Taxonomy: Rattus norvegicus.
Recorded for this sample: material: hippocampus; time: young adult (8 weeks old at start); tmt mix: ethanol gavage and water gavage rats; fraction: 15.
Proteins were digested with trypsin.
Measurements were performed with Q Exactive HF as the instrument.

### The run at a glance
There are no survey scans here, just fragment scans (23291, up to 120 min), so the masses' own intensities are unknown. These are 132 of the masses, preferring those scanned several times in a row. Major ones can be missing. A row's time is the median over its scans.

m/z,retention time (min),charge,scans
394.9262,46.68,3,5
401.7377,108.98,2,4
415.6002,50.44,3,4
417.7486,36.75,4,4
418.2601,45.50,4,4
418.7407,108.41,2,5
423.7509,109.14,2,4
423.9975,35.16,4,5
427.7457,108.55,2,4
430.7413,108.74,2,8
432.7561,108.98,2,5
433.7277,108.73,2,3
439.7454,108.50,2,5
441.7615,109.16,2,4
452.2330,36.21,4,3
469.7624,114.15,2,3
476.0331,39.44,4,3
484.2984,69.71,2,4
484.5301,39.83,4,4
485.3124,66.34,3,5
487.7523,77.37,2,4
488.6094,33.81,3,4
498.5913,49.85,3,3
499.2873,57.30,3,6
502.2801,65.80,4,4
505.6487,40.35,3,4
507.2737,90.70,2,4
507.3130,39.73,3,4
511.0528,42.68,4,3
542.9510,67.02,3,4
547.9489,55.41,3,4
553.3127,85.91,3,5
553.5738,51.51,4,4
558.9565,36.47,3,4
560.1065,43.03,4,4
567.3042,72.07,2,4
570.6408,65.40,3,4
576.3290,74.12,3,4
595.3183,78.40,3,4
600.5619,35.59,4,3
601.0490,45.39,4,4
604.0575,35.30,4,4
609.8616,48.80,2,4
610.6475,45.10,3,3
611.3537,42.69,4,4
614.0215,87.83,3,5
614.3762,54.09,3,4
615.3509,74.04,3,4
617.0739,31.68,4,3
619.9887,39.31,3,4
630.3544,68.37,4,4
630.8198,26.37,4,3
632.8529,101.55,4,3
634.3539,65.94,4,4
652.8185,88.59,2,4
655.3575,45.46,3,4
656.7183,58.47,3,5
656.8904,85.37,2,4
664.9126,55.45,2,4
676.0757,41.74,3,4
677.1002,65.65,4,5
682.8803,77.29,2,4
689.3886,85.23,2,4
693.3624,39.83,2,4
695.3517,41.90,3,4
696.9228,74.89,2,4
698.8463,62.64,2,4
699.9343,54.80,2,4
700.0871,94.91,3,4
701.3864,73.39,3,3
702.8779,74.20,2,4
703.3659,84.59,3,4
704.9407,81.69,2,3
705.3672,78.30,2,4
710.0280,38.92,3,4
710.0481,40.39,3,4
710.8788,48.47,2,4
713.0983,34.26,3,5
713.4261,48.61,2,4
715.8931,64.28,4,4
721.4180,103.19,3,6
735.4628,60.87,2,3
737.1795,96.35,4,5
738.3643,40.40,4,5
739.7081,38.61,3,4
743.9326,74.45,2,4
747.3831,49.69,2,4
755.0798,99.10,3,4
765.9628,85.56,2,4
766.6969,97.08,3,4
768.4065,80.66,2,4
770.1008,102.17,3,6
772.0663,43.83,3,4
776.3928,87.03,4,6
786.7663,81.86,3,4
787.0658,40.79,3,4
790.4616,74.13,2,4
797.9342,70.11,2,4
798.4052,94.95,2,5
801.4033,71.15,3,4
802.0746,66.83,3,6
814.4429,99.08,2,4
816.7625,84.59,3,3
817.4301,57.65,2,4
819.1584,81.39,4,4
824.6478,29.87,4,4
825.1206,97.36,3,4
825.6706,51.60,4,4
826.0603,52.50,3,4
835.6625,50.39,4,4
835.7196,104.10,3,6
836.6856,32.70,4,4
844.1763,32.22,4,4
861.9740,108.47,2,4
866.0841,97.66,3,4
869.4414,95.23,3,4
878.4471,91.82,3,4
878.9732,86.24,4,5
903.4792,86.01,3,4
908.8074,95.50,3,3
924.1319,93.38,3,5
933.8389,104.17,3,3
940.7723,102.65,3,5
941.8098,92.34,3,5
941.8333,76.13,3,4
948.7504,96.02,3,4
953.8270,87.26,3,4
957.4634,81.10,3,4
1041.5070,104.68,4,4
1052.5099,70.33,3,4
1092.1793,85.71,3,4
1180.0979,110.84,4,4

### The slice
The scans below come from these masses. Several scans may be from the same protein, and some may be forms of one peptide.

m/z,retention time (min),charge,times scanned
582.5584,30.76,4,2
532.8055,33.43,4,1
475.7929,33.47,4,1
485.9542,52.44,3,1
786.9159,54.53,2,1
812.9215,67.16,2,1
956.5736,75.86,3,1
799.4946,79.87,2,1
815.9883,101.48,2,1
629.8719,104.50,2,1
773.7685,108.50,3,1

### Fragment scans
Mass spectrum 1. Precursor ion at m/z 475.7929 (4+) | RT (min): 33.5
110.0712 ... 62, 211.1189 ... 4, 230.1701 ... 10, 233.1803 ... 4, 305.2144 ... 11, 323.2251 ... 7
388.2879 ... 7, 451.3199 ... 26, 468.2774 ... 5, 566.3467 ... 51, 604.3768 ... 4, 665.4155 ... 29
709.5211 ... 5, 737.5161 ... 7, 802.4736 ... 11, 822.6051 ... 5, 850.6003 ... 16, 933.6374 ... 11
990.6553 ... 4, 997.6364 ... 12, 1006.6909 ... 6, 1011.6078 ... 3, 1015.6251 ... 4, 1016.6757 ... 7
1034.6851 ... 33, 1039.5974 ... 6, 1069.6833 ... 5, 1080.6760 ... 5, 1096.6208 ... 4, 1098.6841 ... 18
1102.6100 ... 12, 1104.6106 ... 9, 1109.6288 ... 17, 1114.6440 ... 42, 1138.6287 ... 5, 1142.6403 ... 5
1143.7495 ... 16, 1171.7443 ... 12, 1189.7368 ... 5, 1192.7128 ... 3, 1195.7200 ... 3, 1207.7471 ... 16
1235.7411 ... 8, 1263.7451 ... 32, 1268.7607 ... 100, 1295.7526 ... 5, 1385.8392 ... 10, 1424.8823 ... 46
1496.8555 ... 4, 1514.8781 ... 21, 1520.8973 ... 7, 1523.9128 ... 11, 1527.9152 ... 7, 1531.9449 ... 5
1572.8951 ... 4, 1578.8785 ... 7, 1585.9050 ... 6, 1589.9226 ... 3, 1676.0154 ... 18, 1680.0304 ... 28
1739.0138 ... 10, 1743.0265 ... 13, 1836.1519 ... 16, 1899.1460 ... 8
Best match: [+304.2071]-K[+304.2071]LM[+15.9949]THVDK[+304.2071] (secure, 99%)
Explained peaks: 451.3199 = y(1) | 566.3467 = y(2) | 665.4155 = y(3) | 802.4736 = y(4) | 737.5161 = b(1) | 850.6003 = b(2) | 997.6364 = b(3) | 1098.6841 = b(4) | 1235.7411 = b(5) | 933.6374 = b(3)-CH4SO | 1034.6851 = b(4)-CH4SO | 1080.6760 = b(4)-H2O | 1171.7443 = b(5)-CH4SO | 1385.8392 = b(7)-CH4SO | 709.5211 = a(1) | 822.6051 = a(2) | 1207.7471 = a(5) | 110.0712 = immonium H | 305.2144 = cleaved tag

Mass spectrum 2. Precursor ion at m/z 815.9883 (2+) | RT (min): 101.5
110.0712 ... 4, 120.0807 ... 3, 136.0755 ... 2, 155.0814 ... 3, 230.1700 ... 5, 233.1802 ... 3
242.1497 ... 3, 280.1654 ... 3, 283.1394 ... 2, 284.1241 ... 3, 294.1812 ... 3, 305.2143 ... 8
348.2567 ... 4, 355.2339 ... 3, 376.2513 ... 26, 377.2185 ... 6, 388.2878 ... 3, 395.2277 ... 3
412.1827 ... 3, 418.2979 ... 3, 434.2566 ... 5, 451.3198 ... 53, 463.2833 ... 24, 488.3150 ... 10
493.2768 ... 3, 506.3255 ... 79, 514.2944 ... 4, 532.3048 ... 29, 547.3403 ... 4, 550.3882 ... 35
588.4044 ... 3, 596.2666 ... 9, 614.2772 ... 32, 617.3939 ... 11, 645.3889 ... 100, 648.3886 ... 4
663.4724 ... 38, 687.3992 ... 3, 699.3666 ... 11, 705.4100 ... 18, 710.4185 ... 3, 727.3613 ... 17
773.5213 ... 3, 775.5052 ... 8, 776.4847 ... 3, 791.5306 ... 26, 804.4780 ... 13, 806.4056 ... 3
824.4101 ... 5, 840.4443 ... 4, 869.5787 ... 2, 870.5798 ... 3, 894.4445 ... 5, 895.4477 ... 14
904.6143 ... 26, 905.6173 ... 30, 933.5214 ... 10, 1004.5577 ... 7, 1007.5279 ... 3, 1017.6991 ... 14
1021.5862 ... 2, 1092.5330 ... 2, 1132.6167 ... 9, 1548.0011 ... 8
Best match: [+304.2071]-ASC[+47.9847]ILQLVK[+304.2071] (probable, 90%)
Explained peaks: 451.3198 = y(1) | 550.3882 = y(2) | 663.4724 = y(3) | 791.5306 = y(4) | 904.6143 = y(5) | 1017.6991 = y(6) | 376.2513 = b(1) | 463.2833 = b(2) | 614.2772 = b(3) | 727.3613 = b(4) | 840.4443 = b(5) | 773.5213 = y(4)-H2O | 596.2666 = b(3)-H2O | 348.2567 = a(1) | 699.3666 = a(4) | 355.2339 = int. ILQ | 305.2143 = cleaved tag | 905.6173 = y(5) 13C

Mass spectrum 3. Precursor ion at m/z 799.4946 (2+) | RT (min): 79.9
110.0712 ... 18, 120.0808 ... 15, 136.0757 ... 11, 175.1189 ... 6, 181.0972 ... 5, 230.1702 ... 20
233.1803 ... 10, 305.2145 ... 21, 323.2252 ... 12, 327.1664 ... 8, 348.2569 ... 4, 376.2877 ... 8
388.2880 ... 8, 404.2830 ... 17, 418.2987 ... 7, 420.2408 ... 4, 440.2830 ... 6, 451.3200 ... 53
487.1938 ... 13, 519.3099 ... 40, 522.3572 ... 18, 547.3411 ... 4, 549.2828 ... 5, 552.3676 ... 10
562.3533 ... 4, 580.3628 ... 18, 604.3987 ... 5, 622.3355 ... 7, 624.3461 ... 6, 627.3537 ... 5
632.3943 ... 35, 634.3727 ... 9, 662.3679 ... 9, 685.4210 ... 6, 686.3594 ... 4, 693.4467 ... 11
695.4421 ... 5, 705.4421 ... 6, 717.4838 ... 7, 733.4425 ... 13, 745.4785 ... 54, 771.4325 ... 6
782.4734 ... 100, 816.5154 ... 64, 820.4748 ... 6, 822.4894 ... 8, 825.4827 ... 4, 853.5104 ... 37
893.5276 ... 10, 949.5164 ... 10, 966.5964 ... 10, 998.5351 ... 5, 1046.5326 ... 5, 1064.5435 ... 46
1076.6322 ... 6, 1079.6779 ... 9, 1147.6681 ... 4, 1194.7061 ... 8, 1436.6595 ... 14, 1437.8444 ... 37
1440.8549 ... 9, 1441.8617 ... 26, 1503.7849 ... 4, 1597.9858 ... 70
Best match: [+304.2071]-VDLLAPYAK[+304.2071] (secure, 99%)
Explained peaks: 451.3200 = y(1) | 522.3572 = y(2) | 685.4210 = y(3) | 782.4734 = y(4) | 853.5104 = y(5) | 966.5964 = y(6) | 1079.6779 = y(7) | 1194.7061 = y(8) | 404.2830 = b(1) | 519.3099 = b(2) | 632.3943 = b(3) | 745.4785 = b(4) | 816.5154 = b(5) | 1076.6322 = b(7) | 1147.6681 = b(8) | 376.2877 = a(1) | 604.3987 = a(3) | 717.4838 = a(4) | 1597.9858 = precursor | 136.0757 = immonium Y | 305.2145 = cleaved tag

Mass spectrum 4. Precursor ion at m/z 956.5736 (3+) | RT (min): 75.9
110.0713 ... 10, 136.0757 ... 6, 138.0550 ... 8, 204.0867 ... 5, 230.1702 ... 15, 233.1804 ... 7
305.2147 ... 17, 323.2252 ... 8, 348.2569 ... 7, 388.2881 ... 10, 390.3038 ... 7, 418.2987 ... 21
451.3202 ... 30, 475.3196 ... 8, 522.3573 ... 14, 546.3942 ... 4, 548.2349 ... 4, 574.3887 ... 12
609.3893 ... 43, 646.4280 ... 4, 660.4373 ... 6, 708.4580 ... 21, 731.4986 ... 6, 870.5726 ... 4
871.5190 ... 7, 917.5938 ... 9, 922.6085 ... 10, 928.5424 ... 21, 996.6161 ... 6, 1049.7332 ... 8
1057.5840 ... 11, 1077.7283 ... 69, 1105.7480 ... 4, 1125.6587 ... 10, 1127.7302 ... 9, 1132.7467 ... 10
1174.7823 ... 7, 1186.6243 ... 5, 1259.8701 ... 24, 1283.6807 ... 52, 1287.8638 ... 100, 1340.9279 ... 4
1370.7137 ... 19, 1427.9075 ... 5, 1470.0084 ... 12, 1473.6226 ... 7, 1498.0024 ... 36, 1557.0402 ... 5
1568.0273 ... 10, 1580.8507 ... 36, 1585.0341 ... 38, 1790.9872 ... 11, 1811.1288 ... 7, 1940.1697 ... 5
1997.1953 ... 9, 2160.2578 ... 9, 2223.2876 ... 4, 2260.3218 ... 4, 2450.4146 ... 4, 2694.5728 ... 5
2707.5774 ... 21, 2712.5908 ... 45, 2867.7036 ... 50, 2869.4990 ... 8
Best match: [+304.2071]-IGVAK[+304.2071]PLPLSPEEGYVSAK[+304.2071] (secure, 99%)
Explained peaks: 451.3202 = y(1) | 522.3573 = y(2) | 609.3893 = y(3) | 708.4580 = y(4) | 871.5190 = y(5) | 928.5424 = y(6) | 1057.5840 = y(7) | 1186.6243 = y(8) | 1283.6807 = y(9) | 1370.7137 = y(10) | 1580.8507 = y(12) | 1790.9872 = y(14) | 2223.2876 = y(15) | 2450.4146 = y(18) | 418.2987 = b(1) | 475.3196 = b(2) | 574.3887 = b(3) | 1077.7283 = b(5) | 1174.7823 = b(6) | 1287.8638 = b(7) | 1498.0024 = b(9) | 1585.0341 = b(10) | 1811.1288 = b(12) | 1940.1697 = b(13) | 1997.1953 = b(14) | 2160.2578 = b(15) | 390.3038 = a(1) | 546.3942 = a(3) | 1049.7332 = a(5) | 1259.8701 = a(7) | 1470.0084 = a(9) | 1557.0402 = a(10) | 2867.7036 = precursor | 660.4373 = int. GVAK[+304.2071] | 136.0757 = immonium Y | 305.2147 = cleaved tag

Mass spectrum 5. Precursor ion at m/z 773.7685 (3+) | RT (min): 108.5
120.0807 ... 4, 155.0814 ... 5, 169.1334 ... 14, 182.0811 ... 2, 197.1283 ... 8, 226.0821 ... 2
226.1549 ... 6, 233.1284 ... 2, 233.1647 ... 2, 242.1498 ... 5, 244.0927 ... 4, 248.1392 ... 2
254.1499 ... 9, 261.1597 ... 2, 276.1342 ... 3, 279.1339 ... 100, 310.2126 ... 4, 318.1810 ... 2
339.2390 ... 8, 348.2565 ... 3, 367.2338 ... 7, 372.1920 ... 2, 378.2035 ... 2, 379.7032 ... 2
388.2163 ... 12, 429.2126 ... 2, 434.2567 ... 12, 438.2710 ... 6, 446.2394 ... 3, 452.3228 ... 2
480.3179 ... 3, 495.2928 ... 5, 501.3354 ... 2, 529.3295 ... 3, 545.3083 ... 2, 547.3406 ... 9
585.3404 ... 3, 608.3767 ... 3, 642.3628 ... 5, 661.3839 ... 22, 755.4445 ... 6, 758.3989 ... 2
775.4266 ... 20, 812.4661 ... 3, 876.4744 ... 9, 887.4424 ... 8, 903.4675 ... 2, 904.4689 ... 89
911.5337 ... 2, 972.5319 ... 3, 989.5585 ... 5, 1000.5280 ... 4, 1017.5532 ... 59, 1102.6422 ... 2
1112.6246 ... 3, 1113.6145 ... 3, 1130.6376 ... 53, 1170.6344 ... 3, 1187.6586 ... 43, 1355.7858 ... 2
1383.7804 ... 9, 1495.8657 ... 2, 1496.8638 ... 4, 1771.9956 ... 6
Best match: [+304.2071]-ELNNEILGPVIQFLGVPY (secure, 99%)
Explained peaks: 182.0811 = y(1) | 279.1339 = y(2) | 378.2035 = y(3) | 434.2567 = b(1) | 547.3406 = b(2) | 661.3839 = b(3) | 775.4266 = b(4) | 904.4689 = b(5) | 1017.5532 = b(6) | 1130.6376 = b(7) | 1187.6586 = b(8) | 1383.7804 = b(10) | 1496.8638 = b(11) | 1771.9956 = b(13) | 529.3295 = b(2)-H2O | 758.3989 = b(4)-NH3 | 887.4424 = b(5)-NH3 | 1000.5280 = b(6)-NH3 | 1112.6246 = b(7)-H2O | 1113.6145 = b(7)-NH3 | 1170.6344 = b(8)-NH3 | 876.4744 = a(5) | 989.5585 = a(6) | 1102.6422 = a(7) | 1355.7858 = a(10) | 155.0814 = int. GP | 169.1334 = int. PV-CO | 197.1283 = int. PV | 226.0821 = int. NE-H2O | 233.1647 = int. FL-CO | 242.1498 = int. IQ | 244.0927 = int. NE | 248.1392 = int. QF-CO | 254.1499 = int. GPV | 261.1597 = int. FL | 276.1342 = int. QF | 310.2126 = int. PVI | 318.1810 = int. FLG | 367.2338 = int. LGPV | 438.2710 = int. PVIQ | 446.2394 = int. QFLG | 585.3404 = int. PVIQF | 120.0807 = immonium F

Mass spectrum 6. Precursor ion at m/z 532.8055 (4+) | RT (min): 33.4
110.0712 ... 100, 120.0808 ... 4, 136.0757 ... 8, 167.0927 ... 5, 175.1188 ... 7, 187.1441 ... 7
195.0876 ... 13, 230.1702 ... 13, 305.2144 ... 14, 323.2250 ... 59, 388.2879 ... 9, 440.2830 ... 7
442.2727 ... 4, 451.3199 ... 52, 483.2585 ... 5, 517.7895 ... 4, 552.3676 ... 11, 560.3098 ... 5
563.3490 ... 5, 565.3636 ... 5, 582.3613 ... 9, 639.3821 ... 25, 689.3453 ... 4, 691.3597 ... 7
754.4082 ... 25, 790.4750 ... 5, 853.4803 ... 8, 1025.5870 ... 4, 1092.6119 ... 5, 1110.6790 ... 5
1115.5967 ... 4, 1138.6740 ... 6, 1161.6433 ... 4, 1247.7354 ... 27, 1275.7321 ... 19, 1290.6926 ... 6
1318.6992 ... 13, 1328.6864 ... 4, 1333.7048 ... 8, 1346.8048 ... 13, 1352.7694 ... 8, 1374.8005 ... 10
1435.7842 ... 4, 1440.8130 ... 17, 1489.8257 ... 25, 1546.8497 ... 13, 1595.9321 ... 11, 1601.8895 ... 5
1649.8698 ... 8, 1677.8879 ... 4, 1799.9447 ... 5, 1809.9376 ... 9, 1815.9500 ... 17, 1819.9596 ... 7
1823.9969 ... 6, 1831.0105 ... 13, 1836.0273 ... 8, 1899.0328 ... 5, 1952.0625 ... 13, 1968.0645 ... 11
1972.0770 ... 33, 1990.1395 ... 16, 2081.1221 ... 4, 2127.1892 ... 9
Best match: no confident match

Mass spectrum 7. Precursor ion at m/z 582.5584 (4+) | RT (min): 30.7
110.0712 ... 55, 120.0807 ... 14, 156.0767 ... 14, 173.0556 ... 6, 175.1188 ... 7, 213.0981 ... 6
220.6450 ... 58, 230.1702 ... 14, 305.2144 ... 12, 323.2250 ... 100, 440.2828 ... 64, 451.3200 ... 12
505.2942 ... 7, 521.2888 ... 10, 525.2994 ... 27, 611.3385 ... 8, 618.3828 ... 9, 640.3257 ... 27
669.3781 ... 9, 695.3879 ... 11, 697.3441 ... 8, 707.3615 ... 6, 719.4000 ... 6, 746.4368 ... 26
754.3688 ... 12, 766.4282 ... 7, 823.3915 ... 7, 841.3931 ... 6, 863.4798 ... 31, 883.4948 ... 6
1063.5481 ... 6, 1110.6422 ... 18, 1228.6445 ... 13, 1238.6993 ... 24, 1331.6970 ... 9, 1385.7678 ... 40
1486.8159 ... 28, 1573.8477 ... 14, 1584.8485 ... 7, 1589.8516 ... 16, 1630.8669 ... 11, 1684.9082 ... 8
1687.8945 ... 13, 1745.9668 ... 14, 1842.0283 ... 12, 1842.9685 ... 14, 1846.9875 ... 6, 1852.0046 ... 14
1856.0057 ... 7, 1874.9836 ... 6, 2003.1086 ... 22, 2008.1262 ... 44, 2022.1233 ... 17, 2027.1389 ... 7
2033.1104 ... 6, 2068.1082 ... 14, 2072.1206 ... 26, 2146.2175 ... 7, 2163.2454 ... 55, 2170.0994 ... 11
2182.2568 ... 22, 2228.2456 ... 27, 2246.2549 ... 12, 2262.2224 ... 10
Best match: not identified
Seems to contain ions of: [+304.2071]-EAIQHPADEK[+304.2071] (3+, m/z 582.66): 451.3200 = y(1) | 505.2942 = b(2) | 618.3828 = b(3) | 695.3879 = y(3) | 746.4368 = b(4) | 766.4282 = y(4) | 863.4798 = y(5) | 883.4948 = b(5)

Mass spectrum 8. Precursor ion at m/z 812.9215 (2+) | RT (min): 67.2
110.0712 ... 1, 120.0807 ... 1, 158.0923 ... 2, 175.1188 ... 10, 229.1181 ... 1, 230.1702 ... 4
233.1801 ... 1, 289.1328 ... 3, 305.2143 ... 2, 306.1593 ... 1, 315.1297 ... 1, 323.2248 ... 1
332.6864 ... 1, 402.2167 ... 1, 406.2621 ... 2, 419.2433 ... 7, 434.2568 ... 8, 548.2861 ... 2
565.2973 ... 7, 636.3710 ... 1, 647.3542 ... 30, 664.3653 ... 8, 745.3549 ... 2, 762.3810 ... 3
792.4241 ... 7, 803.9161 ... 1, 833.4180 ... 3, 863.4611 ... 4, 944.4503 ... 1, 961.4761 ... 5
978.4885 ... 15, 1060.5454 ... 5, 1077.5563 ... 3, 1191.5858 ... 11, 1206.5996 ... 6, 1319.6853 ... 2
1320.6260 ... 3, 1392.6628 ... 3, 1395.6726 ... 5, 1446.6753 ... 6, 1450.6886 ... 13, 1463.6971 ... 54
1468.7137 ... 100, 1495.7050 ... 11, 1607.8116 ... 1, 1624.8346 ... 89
Best match: [+304.2071]-EMVQADVELMR (secure, 99%)
Explained peaks: 175.1188 = y(1) | 306.1593 = y(2) | 419.2433 = y(3) | 548.2861 = y(4) | 647.3542 = y(5) | 762.3810 = y(6) | 833.4180 = y(7) | 961.4761 = y(8) | 1060.5454 = y(9) | 1191.5858 = y(10) | 434.2568 = b(1) | 565.2973 = b(2) | 664.3653 = b(3) | 792.4241 = b(4) | 863.4611 = b(5) | 978.4885 = b(6) | 1077.5563 = b(7) | 1206.5996 = b(8) | 1319.6853 = b(9) | 158.0923 = y(1)-NH3 | 289.1328 = y(2)-NH3 | 402.2167 = y(3)-NH3 | 745.3549 = y(6)-NH3 | 944.4503 = y(8)-NH3 | 406.2621 = a(1) | 636.3710 = a(3) | 803.9161 = precursor-H2O^2 | 1624.8346 = precursor | 315.1297 = int. QAD | 305.2143 = cleaved tag

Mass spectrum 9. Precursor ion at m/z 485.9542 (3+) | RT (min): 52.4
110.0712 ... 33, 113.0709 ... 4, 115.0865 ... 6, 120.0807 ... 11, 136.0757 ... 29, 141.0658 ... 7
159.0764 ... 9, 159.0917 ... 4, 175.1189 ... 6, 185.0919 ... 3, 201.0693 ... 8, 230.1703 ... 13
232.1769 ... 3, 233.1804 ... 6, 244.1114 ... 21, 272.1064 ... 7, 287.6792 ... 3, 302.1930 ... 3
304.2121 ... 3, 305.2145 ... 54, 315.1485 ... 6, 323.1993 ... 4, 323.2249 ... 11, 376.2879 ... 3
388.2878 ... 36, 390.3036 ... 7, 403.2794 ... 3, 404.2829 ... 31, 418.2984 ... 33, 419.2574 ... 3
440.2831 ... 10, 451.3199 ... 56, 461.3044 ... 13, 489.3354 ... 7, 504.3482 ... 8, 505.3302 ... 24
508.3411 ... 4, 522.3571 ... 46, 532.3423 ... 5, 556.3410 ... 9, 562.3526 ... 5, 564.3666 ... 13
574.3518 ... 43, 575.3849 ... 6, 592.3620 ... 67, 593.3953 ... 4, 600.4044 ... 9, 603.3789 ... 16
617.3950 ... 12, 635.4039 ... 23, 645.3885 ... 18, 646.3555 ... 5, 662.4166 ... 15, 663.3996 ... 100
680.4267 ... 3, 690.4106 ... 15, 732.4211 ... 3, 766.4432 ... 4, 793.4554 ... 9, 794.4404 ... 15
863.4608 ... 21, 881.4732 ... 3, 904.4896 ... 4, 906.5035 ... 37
Best match: [+304.2071]-LSSAMS[-18.0106]AAK[+304.2071] (probable, 85%) or other (outside chance, 15%)
Explained peaks: 451.3199 = y(1) | 522.3571 = y(2) | 593.3953 = y(3) | 662.4166 = y(4) | 793.4554 = y(5) | 418.2984 = b(1) | 505.3302 = b(2) | 592.3620 = b(3) | 663.3996 = b(4) | 794.4404 = b(5) | 863.4608 = b(6) | 504.3482 = y(2)-H2O | 575.3849 = y(3)-H2O | 323.1993 = y(4)-NH3^2 | 574.3518 = b(3)-H2O | 645.3885 = b(4)-H2O | 390.3036 = a(1) | 564.3666 = a(3) | 635.4039 = a(4) | 766.4432 = a(5) | 113.0709 = int. S[-18.0106]A-CO | 141.0658 = int. S[-18.0106]A | 159.0764 = int. SA | 201.0693 = int. MS[-18.0106] | 272.1064 = int. AMS[-18.0106] | 305.2145 = cleaved tag

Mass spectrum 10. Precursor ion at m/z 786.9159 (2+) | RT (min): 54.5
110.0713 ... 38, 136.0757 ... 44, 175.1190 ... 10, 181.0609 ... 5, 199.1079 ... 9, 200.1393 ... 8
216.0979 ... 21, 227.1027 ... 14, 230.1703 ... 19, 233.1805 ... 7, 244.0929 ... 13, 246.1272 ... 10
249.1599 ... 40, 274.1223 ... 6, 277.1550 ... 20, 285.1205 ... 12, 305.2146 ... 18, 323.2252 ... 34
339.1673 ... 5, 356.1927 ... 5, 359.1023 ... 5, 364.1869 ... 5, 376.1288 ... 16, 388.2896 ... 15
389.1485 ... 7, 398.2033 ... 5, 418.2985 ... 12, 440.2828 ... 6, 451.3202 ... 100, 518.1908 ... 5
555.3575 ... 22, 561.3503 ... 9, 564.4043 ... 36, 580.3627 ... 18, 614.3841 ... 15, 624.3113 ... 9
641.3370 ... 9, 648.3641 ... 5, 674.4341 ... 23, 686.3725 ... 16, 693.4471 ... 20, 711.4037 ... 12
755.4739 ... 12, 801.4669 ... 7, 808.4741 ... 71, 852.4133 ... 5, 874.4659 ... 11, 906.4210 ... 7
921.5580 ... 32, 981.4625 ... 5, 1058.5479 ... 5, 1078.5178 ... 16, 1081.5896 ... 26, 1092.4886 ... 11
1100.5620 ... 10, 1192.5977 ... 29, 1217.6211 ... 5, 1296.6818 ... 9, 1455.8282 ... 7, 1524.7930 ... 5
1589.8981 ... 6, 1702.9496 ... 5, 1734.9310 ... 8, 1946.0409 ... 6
Best match: YISQC[+57.0215]IDEIK[+304.2071] (secure, 99%)
Explained peaks: 451.3202 = y(1) | 564.4043 = y(2) | 693.4471 = y(3) | 808.4741 = y(4) | 921.5580 = y(5) | 1081.5896 = y(6) | 1296.6818 = y(8) | 277.1550 = b(2) | 364.1869 = b(3) | 249.1599 = a(2) | 216.0979 = int. SQ | 246.1272 = int. C[+57.0215]I-CO | 274.1223 = int. C[+57.0215]I | 376.1288 = int. SQC[+57.0215] | 389.1485 = int. C[+57.0215]ID | 518.1908 = int. C[+57.0215]IDE | 136.0757 = immonium Y | 305.2146 = cleaved tag

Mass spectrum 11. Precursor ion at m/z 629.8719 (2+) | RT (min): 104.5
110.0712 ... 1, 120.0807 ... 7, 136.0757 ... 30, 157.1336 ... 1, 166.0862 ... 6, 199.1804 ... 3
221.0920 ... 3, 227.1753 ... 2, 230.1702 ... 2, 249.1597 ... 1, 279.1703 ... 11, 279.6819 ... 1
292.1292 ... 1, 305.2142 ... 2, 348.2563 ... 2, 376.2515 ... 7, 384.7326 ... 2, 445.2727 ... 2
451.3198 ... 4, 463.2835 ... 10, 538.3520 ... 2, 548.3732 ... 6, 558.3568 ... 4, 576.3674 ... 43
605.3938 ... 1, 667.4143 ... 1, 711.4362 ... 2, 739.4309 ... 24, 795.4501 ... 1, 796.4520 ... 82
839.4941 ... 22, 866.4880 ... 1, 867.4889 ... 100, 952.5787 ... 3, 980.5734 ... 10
Best match: [+304.2071]-ASLYGAILF (secure, 99%)
Explained peaks: 166.0862 = y(1) | 279.1703 = y(2) | 376.2515 = b(1) | 463.2835 = b(2) | 576.3674 = b(3) | 739.4309 = b(4) | 796.4520 = b(5) | 867.4889 = b(6) | 980.5734 = b(7) | 445.2727 = b(2)-H2O | 558.3568 = b(3)-H2O | 348.2563 = a(1) | 548.3732 = a(3) | 711.4362 = a(4) | 839.4941 = a(6) | 952.5787 = a(7) | 199.1804 = int. IL-CO | 221.0920 = int. YG | 227.1753 = int. IL | 292.1292 = int. YGA | 120.0807 = immonium F | 136.0757 = immonium Y | 305.2142 = cleaved tag

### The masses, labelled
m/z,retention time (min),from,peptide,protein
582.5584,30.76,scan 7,unknown,-
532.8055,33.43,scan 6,unknown,-
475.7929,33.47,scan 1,[+304.2071]-K[+304.2071]LM[+15.9949]THVDK[+304.2071],Ap3d1
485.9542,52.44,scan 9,[+304.2071]-LSSAMS[-18.0106]AAK[+304.2071],Mdh1
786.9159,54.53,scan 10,YISQC[+57.0215]IDEIK[+304.2071],Ap3d1
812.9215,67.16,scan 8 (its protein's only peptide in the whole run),[+304.2071]-EMVQADVELMR,Gmds (rests on one peptide)
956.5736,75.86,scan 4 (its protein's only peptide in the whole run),[+304.2071]-IGVAK[+304.2071]PLPLSPEEGYVSAK[+304.2071],Mpdz (rests on one peptide)
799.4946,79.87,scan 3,[+304.2071]-VDLLAPYAK[+304.2071],Atp5f1b
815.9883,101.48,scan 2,[+304.2071]-ASC[+47.9847]ILQLVK[+304.2071],Ap3d1
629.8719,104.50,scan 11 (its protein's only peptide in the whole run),[+304.2071]-ASLYGAILF,Tmem38a (rests on one peptide)
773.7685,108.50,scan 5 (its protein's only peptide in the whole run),[+304.2071]-ELNNEILGPVIQFLGVPY,Nlgn1 (rests on one peptide)

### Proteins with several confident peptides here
- Scans 1, 2 and 10: 3 peptides of AP-3 complex subunit delta-1 (Ap3d1, F7F0K5). These scans cover residues 35-44, 379-386 and 572-580 of its 1204 residues.